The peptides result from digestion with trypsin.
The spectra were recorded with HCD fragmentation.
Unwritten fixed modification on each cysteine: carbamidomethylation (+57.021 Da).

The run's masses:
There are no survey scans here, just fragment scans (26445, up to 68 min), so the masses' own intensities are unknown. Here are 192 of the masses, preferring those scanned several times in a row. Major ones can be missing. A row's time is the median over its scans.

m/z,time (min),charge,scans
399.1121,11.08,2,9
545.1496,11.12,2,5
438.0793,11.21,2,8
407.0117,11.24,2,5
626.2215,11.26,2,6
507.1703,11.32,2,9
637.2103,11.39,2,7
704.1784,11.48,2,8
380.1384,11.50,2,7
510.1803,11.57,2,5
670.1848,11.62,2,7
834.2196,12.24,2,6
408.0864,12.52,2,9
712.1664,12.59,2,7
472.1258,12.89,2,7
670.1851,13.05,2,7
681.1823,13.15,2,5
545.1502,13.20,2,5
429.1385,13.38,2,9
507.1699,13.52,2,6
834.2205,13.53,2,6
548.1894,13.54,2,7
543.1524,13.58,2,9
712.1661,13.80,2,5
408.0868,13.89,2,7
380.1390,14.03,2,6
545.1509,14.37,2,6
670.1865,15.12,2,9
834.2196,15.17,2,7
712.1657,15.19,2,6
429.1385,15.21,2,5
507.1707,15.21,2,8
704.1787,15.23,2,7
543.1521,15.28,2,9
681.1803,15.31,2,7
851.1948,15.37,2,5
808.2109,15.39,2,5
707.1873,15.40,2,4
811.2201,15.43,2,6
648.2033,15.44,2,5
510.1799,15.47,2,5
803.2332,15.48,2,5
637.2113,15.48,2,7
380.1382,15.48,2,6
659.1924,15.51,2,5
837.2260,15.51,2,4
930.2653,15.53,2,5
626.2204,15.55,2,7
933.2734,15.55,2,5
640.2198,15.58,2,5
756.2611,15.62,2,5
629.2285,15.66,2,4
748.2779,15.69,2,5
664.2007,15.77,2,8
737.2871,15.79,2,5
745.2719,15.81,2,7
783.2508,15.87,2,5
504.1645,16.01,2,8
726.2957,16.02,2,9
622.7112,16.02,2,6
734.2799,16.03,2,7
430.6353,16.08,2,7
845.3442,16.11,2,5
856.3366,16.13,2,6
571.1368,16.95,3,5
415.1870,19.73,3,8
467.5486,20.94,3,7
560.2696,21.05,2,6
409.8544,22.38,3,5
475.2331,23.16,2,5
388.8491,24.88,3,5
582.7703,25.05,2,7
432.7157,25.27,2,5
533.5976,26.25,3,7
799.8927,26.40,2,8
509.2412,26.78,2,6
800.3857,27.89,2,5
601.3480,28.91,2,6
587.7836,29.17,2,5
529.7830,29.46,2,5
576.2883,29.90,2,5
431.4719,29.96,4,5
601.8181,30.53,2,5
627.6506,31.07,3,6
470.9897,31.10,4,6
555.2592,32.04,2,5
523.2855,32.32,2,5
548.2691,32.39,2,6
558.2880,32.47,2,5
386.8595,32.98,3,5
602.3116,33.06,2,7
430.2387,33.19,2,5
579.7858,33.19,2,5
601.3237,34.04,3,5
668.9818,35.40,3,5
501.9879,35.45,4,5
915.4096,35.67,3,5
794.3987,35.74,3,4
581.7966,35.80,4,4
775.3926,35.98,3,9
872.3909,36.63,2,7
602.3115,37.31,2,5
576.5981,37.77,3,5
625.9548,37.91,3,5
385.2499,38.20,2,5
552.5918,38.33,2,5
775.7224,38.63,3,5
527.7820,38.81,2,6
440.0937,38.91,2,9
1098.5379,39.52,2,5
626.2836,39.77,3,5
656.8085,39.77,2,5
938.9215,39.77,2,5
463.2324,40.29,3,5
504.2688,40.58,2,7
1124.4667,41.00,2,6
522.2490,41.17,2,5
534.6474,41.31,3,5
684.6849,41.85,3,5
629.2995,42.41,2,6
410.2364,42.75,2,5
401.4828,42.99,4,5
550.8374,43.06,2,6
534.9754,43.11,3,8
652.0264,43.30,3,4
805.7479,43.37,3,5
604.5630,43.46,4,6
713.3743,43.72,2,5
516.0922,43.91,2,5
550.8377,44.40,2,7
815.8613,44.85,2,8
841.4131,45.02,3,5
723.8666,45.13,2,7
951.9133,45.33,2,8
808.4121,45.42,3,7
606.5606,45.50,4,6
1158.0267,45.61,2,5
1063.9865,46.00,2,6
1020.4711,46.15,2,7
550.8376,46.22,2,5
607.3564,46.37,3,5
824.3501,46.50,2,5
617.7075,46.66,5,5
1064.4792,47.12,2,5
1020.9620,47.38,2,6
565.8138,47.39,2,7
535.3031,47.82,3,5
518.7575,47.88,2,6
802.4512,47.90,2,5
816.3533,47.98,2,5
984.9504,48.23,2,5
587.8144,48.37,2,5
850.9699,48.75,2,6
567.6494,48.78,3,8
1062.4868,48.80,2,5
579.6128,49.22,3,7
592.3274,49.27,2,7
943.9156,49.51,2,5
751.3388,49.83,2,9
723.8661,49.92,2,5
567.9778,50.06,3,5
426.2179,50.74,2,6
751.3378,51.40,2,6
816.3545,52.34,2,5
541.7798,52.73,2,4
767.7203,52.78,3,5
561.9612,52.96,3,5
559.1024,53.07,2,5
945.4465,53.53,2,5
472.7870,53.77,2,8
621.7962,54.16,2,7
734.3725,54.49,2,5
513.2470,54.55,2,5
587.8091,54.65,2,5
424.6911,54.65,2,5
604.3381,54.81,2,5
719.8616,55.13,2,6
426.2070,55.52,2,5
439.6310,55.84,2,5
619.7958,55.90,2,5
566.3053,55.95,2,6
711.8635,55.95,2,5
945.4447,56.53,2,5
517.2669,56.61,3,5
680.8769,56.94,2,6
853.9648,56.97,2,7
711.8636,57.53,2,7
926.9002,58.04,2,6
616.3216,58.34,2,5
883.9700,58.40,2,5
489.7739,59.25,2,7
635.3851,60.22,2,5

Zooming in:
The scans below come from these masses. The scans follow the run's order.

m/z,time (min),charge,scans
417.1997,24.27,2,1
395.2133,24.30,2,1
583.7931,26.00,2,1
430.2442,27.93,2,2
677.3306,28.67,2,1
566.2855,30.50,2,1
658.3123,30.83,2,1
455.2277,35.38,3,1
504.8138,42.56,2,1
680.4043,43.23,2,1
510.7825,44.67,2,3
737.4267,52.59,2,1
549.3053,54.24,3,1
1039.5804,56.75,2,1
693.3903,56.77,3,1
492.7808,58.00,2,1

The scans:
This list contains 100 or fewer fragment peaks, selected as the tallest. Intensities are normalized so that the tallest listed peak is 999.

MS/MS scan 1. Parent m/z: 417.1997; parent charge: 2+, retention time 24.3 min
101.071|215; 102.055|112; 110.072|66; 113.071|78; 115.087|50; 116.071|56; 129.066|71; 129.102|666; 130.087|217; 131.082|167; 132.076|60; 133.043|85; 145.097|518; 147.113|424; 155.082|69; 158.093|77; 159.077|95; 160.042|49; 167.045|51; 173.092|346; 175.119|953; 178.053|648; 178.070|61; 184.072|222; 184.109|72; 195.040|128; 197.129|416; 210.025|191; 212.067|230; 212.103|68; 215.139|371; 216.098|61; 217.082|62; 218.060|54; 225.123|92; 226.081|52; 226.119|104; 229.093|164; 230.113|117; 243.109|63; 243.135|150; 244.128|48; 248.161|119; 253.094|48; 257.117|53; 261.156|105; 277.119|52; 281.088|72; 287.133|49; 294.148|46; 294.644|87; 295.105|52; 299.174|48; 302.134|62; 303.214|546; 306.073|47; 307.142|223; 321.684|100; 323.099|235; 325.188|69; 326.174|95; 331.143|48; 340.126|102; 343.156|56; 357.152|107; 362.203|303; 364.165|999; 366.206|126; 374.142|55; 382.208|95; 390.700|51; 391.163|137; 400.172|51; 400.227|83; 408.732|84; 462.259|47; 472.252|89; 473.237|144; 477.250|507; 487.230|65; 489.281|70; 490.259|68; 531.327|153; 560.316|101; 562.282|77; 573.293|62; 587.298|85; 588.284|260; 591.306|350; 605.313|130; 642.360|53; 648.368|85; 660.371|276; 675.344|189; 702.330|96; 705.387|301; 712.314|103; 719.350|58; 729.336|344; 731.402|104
What each peak is: y(1) 147.113 | y(2) 307.142 | y(3) 364.165 | y(4) 477.250 | y(5) 605.313 | y(6) 719.350 | b(2) 229.093 | b(3) 357.152 | y(1)-H2O 129.102 | y(1)-NH3 130.087 | y(5)-NH3 588.284 | y(5)-NH3(2+) 294.644 | y(6)-NH3 702.330 | b(2)-NH3 212.067 | b(3)-NH3 340.126 | QIG internal 299.174 | IGC internal 331.143 | Imm-Q 101.071 | Imm-C(cam) 133.043
Possible peptides: {"NNQIGCK": 0.99}

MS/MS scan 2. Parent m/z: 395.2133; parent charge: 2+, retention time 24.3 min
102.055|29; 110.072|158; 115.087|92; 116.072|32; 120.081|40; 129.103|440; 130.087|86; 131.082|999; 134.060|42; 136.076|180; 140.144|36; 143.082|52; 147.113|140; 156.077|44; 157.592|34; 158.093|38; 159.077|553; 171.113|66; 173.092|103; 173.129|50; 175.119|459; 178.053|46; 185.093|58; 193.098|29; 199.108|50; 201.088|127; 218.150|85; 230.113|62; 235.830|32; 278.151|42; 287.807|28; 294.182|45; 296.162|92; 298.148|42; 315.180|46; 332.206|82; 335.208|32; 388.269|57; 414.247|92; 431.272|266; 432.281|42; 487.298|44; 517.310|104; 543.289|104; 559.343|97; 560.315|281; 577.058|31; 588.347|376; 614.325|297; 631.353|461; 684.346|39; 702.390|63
What each peak is: y(1) 175.119 | y(2) 332.206 | y(3) 431.272 | y(4) 560.315 | y(5) 631.353 | y(6) 702.390 | b(2) 159.077 | b(3) 230.113 | y(1)-NH3 158.093 | y(2)-NH3 315.180 | y(3)-NH3 414.247 | y(4)-NH3 543.289 | y(5)-NH3 614.325 | a(2) 131.082 | AA-CO internal 115.087 | AA internal 143.082 | AE-CO internal 173.092 | AE internal 201.088 | Imm-E 102.055
Possible peptides: {"SAAEVR[+0.9840]R": 0.90}

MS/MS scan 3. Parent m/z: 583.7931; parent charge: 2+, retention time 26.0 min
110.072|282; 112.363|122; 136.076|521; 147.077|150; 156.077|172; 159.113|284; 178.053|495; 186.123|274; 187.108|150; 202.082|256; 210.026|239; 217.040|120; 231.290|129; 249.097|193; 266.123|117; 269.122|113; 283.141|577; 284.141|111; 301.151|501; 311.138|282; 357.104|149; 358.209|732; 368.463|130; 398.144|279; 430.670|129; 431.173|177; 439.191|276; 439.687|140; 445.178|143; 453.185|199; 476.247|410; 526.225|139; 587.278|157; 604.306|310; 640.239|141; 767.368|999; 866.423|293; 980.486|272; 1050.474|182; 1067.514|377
What each peak is: y(4) 476.247 | y(5) 604.306 | y(6) 767.368 | y(8) 980.486 | y(9) 1067.514 | b(2) 187.108 | b(3) 301.151 | y(5)-NH3 587.278 | y(9)-NH3 1050.474 | b(3)-H2O 283.141 | a(2) 159.113 | SN internal 202.082 | Imm-Y 136.076
Possible peptides: {"VSNVYQNQSK": 0.99}

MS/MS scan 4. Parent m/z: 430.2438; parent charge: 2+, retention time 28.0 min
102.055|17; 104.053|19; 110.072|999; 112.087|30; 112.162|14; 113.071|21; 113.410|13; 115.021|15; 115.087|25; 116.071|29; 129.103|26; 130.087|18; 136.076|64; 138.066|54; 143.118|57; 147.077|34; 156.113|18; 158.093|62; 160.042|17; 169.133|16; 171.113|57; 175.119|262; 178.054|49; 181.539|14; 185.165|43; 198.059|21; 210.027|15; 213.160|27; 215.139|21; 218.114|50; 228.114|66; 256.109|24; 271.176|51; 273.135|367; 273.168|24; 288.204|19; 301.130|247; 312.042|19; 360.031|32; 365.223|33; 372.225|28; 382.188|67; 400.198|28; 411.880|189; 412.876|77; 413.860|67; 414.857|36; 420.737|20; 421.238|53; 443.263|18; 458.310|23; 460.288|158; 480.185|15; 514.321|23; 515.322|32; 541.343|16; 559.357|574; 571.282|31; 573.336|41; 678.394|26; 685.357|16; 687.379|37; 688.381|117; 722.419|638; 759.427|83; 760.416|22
What each peak is: y(1) 175.119 | y(2) 288.204 | y(4) 460.288 | y(5) 559.357 | y(6) 722.419 | b(2) 301.130 | b(3) 400.198 | y(1)-NH3 158.093 | y(2)-NH3 271.176 | y(3)-NH3 372.225 | y(4)-NH3 443.263 | y(5)-H2O 541.343 | b(3)-H2O 382.188 | a(2) 273.135 | precursor-H2O(2+) 421.238 | VA-CO internal 143.118 | VA internal 171.113 | TL internal 215.139 | Imm-H 110.072 | Imm-R-NH3 112.087 | Imm-Y 136.076
Possible peptides: {"HYVATLR": 0.99}

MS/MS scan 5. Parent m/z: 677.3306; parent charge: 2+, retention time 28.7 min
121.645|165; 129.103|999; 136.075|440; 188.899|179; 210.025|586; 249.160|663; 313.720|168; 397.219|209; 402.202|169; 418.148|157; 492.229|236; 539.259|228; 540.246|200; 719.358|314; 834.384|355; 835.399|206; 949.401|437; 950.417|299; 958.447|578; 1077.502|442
What each peak is: y(4) 492.229 | y(7) 719.358 | y(8) 834.384 | y(9) 949.401 | y(10) 1077.502 | y(10)(2+) 539.259 | y(1)-H2O 129.103 | a(2) 249.160 | Imm-Y 136.075
Possible peptides: {"YIKDN[+0.9840]GGIDTEK": 0.90}

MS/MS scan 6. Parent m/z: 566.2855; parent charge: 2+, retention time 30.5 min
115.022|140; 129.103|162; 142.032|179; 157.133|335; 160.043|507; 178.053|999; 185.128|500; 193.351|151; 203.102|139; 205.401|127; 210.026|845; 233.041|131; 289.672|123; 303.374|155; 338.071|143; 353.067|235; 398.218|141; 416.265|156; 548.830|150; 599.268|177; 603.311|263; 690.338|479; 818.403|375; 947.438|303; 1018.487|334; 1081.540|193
What each peak is: y(5) 603.311 | y(6) 690.338 | y(7) 818.403 | y(8) 947.438 | y(9) 1018.487 | b(2) 185.128 | a(2) 157.133
Possible peptides: {"IAEQSAELDR": 0.99}

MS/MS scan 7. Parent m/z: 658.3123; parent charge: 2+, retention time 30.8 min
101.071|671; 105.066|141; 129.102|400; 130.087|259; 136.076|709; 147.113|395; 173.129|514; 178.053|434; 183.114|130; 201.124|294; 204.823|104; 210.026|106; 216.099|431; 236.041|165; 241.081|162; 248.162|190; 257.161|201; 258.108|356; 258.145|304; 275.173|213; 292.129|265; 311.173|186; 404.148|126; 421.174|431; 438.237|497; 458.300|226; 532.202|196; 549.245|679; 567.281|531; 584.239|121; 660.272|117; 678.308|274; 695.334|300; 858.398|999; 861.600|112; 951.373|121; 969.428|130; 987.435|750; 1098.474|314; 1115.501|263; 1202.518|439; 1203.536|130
What each peak is: y(1) 147.113 | y(2) 275.173 | y(3) 438.237 | y(4) 567.281 | y(5) 695.334 | y(6) 858.398 | y(7) 987.435 | y(8) 1115.501 | y(9) 1202.518 | b(2) 201.124 | y(1)-H2O 129.102 | y(1)-NH3 130.087 | y(2)-H2O 257.161 | y(2)-NH3 258.145 | y(5)-NH3 678.308 | y(7)-H2O 969.428 | y(8)-NH3 1098.474 | y(8)-H2O(2+) 549.245 | b(2)-H2O 183.114 | b(3)-H2O 311.173 | a(2) 173.129 | SQ internal 216.099 | QE internal 258.108 | YQ internal 292.129 | QEY internal 421.174 | YQEY internal 584.239 | Imm-Q 101.071 | Imm-Y 136.076
Possible peptides: {"LSQEYQEYQK": 0.99}

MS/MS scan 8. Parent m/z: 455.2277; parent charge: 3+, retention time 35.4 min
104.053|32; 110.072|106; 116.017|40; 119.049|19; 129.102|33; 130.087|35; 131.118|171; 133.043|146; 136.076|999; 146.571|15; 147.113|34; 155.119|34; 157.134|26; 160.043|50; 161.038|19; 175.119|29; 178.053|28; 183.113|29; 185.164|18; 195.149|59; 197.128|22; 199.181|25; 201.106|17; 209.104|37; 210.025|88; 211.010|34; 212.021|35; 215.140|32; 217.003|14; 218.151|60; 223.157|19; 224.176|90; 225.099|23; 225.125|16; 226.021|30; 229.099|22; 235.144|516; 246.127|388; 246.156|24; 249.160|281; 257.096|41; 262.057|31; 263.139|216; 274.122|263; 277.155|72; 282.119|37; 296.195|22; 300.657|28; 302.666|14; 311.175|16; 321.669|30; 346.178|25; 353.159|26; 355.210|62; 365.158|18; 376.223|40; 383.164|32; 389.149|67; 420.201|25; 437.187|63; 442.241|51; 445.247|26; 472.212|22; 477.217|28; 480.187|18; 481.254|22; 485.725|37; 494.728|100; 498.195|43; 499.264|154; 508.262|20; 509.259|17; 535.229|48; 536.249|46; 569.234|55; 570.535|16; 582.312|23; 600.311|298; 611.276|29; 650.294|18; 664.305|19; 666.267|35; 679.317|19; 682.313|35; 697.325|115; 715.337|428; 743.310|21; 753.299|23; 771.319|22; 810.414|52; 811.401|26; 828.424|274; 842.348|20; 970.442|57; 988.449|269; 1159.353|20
What each peak is: y(1) 147.113 | y(2) 218.151 | y(3) 355.210 | y(4) 442.241 | y(5) 499.264 | y(6) 600.311 | y(6)(2+) 300.657 | y(7) 715.337 | y(8) 828.424 | y(9) 988.449 | y(9)(2+) 494.728 | b(2) 263.139 | b(3) 376.223 | b(4) 536.249 | y(1)-H2O 129.102 | y(1)-NH3 130.087 | y(5)-H2O 481.254 | y(7)-H2O 697.325 | y(8)-H2O 810.414 | y(8)-NH3 811.401 | y(9)-H2O 970.442 | y(9)-H2O(2+) 485.725 | a(2) 235.144 | a(4) 508.262 | HA internal 209.104 | SH internal 225.099 | IC-CO internal 246.127 | YI-CO internal 249.160 | IC internal 274.122 | YI internal 277.155 | GSH internal 282.119 | GSHA internal 353.159 | TGSH internal 383.164 | CID internal 389.149 | YIC internal 437.187 | Imm-H 110.072 | Imm-C(cam) 133.043 | Imm-Y 136.076
Possible peptides: {"VYICIDTGSHAK": 0.99}

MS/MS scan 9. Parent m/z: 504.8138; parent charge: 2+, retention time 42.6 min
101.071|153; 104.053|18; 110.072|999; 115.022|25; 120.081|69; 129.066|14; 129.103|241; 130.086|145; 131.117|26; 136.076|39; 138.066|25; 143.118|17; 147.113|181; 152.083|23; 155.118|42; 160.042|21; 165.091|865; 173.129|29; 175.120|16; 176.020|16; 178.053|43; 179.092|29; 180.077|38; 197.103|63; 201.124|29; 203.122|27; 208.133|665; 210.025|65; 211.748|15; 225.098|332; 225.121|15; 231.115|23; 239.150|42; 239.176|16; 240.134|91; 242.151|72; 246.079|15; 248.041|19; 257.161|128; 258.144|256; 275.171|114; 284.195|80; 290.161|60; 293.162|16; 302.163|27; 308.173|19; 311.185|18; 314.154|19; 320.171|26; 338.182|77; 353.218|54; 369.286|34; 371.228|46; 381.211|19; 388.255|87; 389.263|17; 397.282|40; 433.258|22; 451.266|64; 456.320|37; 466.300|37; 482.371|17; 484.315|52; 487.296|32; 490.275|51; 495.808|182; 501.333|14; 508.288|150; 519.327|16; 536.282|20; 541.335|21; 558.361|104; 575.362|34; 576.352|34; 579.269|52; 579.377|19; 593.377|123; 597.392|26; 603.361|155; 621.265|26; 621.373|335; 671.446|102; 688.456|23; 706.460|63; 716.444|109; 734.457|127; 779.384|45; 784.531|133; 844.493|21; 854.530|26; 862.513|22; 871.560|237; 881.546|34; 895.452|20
What each peak is: y(1) 147.113 | y(2) 275.171 | y(3) 388.255 | y(5) 558.361 | y(6) 671.446 | y(7) 784.531 | y(8) 871.560 | b(2) 225.098 | b(3) 338.182 | b(4) 451.266 | b(5) 508.288 | b(6) 621.373 | b(7) 734.457 | b(8) 862.513 | y(1)-H2O 129.103 | y(1)-NH3 130.086 | y(2)-H2O 257.161 | y(2)-NH3 258.144 | y(3)-NH3 371.228 | y(4)-NH3 484.315 | y(5)-NH3 541.335 | y(8)-NH3 854.530 | b(3)-H2O 320.171 | b(4)-H2O 433.258 | b(5)-H2O 490.275 | b(6)-H2O 603.361 | b(7)-H2O 716.444 | a(2) 197.103 | a(6) 593.377 | a(7) 706.460 | precursor-H2O(2+) 495.808 | SL-CO internal 173.129 | SL internal 201.124 | LQ internal 242.151 | LLG internal 284.195 | LLGL internal 397.282 | Imm-Q 101.071 | Imm-H 110.072
Possible peptides: {"HSLLGLLQK": 0.99}

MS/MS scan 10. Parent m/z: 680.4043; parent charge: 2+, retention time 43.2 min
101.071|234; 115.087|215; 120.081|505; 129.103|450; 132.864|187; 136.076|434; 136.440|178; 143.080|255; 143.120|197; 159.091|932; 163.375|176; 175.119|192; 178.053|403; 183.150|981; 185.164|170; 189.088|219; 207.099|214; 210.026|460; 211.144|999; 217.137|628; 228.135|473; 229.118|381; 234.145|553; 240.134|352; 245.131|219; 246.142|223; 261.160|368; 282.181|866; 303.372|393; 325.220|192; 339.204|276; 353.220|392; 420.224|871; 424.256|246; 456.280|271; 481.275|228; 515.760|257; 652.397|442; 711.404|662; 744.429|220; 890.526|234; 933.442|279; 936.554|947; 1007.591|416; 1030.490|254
What each peak is: y(2) 246.142 | y(4) 456.280 | y(7) 711.404 | y(9) 936.554 | y(10) 1007.591 | b(2) 143.080 | b(3) 240.134 | b(4) 353.220 | b(5) 424.256 | y(2)-H2O 228.135 | y(2)-NH3 229.118 | a(2) 115.087 | APL internal 282.181 | PLQ internal 339.204 | PKPGT internal 481.275 | Imm-Q 101.071
Possible peptides: {"AAPLAPKPGTPLQV": 0.99}

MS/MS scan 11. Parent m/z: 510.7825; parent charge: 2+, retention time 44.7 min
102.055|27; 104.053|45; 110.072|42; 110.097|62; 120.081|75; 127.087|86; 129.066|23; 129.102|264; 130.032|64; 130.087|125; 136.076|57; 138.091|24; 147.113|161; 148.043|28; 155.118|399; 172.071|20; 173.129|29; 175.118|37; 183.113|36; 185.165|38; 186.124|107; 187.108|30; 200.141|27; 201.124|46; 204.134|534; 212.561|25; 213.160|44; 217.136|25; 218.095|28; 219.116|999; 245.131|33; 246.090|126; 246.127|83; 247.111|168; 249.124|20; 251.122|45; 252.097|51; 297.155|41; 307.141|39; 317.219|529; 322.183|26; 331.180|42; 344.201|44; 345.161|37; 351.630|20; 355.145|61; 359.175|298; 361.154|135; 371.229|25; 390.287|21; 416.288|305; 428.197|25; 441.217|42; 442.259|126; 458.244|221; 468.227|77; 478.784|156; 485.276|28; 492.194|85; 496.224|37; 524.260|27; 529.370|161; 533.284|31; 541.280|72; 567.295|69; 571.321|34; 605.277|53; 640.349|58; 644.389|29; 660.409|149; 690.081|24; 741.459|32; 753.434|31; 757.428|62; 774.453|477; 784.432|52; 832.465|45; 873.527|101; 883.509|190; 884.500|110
What each peak is: y(1) 147.113 | y(2) 204.134 | y(3) 317.219 | y(4) 416.288 | y(5) 529.370 | y(6) 660.409 | y(7) 774.453 | y(8) 873.527 | b(2) 247.111 | b(3) 361.154 | b(4) 492.194 | b(5) 605.277 | y(1)-H2O 129.102 | y(1)-NH3 130.087 | y(2)-H2O 186.124 | y(2)-NH3 187.108 | y(7)-NH3 757.428 | b(2)-CH4SO 183.113 | b(3)-CH4SO 297.155 | b(4)-CH4SO 428.197 | b(5)-CH4SO 541.280 | b(6)-CH4SO 640.349 | b(7)-CH4SO 753.434 | a(2) 219.116 | precursor-CH4SO(2+) 478.784 | LV-CO internal 185.165 | LV internal 213.160 | ML-CO internal 217.136 | NM-CO internal 218.095 | ML internal 245.131 | NM internal 246.090 | MLV internal 344.201 | VNM internal 345.161 | NML internal 359.175 | VNML internal 458.244 | Imm-M 104.053
Possible peptides: {"M[+15.9949]VNMLVLGK": 0.99}

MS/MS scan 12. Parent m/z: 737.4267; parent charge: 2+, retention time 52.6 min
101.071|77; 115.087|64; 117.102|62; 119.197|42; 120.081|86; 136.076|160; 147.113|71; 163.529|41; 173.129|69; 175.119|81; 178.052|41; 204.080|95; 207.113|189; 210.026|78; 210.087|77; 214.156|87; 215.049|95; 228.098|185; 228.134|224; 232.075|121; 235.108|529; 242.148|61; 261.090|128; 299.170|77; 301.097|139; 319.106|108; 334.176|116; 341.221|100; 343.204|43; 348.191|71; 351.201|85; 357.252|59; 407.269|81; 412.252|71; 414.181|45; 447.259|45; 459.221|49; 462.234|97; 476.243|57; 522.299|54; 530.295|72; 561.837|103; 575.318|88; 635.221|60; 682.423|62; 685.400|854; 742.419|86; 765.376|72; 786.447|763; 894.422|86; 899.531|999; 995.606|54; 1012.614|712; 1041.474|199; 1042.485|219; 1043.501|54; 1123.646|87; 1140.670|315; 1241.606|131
What each peak is: y(1) 175.119 | y(7) 685.400 | y(7)(2+) 343.204 | y(8) 786.447 | y(9) 899.531 | y(10) 1012.614 | y(11) 1140.670 | b(2) 235.108 | b(3) 334.176 | b(4) 462.234 | b(5) 575.318 | y(11)-NH3 1123.646 | y(11)-H2O(2+) 561.837 | a(2) 207.113 | QL-CO internal 214.156 | VQ internal 228.134 | QL internal 242.148 | AVQ internal 299.170 | VQL internal 341.221 | AVQL internal 412.252 | Imm-Q 101.071 | Imm-Y 136.076
Possible peptides: {"YAVQLLTPASLAAR": 0.99}

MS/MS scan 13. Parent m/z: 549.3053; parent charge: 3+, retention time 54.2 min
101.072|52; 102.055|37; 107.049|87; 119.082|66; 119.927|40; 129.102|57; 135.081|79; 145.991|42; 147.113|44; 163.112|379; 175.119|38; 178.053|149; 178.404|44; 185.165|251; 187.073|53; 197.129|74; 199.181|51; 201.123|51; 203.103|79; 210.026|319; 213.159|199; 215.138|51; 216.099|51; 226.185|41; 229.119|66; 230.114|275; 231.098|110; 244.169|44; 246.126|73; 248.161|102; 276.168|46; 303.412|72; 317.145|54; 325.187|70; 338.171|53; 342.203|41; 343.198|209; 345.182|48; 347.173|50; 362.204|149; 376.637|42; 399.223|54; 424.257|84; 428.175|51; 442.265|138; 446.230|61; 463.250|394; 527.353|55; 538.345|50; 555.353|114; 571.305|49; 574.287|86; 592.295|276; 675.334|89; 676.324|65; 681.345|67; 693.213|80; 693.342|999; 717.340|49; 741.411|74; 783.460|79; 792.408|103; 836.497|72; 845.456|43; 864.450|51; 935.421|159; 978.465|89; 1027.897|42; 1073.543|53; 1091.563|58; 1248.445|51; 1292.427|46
What each peak is: y(1) 147.113 | y(2) 248.161 | y(3) 362.204 | y(4) 463.250 | y(5) 592.295 | y(6) 693.342 | y(6)(2+) 347.173 | y(7) 792.408 | y(9) 978.465 | y(10) 1091.563 | b(2) 213.159 | b(4) 442.265 | b(5) 555.353 | b(7) 783.460 | y(1)-H2O 129.102 | y(3)-NH3 345.182 | y(4)-NH3 446.230 | y(5)-H2O 574.287 | y(6)-H2O 675.334 | y(6)-NH3 676.324 | y(6)-H2O(2+) 338.171 | y(10)-H2O 1073.543 | b(4)-H2O 424.257 | b(8)-H2O 836.497 | a(2) 185.165 | a(5) 527.353 | DA internal 187.073 | LT-H2O internal 197.129 | VT internal 201.123 | TE-CO internal 203.103 | LT internal 215.138 | TN internal 216.099 | LD internal 229.119 | TQ internal 230.114 | TE internal 231.098 | TNT internal 317.145 | LTQ-H2O internal 325.187 | ILD internal 342.203 | LTQ internal 343.198 | LDAV internal 399.223 | Imm-Q 101.072 | Imm-E 102.055
Possible peptides: {"VLTQILDAVTETNTK": 0.99}

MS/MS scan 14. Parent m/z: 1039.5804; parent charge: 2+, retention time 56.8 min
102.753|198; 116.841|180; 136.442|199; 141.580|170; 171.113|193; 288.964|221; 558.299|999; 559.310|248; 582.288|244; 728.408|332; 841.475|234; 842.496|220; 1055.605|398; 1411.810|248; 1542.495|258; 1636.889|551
What each peak is: y(5) 558.299 | y(7) 728.408 | y(8) 841.475 | y(10) 1055.605 | y(13) 1411.810 | y(15) 1636.889 | b(2) 171.113 | PQDQL internal 582.288
Possible peptides: {"GLGLTPQDQLTIIAVPQASR": 0.90}

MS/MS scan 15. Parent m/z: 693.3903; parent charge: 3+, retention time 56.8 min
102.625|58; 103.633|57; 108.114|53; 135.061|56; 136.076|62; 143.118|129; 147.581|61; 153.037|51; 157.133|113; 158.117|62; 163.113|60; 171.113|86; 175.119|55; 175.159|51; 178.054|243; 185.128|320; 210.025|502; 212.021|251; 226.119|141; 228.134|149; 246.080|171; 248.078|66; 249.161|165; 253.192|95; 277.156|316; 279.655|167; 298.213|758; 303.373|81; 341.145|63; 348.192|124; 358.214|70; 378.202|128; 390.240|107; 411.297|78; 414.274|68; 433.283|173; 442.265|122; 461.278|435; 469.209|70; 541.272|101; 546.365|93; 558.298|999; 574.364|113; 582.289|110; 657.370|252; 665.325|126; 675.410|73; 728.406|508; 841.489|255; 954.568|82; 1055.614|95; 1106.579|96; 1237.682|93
Same neutral mass as scan 14, in a different charge state and at about the same time. Shared peaks include that scan's b(2), y(5), y(7), y(8) and y(10).
What each peak is: y(1) 175.119 | y(5) 558.298 | y(5)(2+) 279.655 | y(6) 657.370 | y(7) 728.406 | y(8) 841.489 | y(9) 954.568 | y(10) 1055.614 | b(2) 171.113 | b(3) 228.134 | b(5) 442.265 | b(12) 1237.682 | y(5)-NH3 541.272 | b(11)-H2O 1106.579 | a(2) 143.118 | a(5) 414.274 | IIA internal 298.213 | PQD internal 341.145 | PQDQL internal 582.289
Possible peptides: {"GLGLTPQDQLTIIAVPQASR": 0.99}

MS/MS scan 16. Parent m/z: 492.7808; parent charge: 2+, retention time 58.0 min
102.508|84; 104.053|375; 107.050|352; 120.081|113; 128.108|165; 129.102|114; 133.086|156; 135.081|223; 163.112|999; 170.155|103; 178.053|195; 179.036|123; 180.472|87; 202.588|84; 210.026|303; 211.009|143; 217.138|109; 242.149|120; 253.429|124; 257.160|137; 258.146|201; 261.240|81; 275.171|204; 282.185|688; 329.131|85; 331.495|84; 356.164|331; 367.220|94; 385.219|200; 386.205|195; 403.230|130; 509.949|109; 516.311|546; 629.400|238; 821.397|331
What each peak is: y(2) 275.171 | y(3) 403.230 | y(4) 516.311 | y(5) 629.400 | b(3) 356.164 | y(1)-H2O 129.102 | y(2)-H2O 257.160 | y(2)-NH3 258.146 | y(3)-H2O 385.219 | y(3)-NH3 386.205 | Imm-M 104.053
Possible peptides: {"[-17.0265]-QLMILQQK": 0.99}

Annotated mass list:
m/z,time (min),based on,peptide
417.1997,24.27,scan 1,NNQIGCK
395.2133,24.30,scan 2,SAAEVR[+0.9840]R
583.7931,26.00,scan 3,VSNVYQNQSK
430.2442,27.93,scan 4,HYVATLR
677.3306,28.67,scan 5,YIKDN[+0.9840]GGIDTEK
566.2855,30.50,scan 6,IAEQSAELDR
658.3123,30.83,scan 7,LSQEYQEYQK
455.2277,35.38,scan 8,VYICIDTGSHAK
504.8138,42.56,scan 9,HSLLGLLQK
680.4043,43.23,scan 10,AAPLAPKPGTPLQV
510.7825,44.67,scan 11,M[+15.9949]VNMLVLGK
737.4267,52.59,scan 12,YAVQLLTPASLAAR
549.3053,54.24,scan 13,VLTQILDAVTETNTK
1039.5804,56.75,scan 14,GLGLTPQDQLTIIAVPQASR
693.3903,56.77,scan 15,GLGLTPQDQLTIIAVPQASR
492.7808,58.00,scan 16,[-17.0265]-QLMILQQK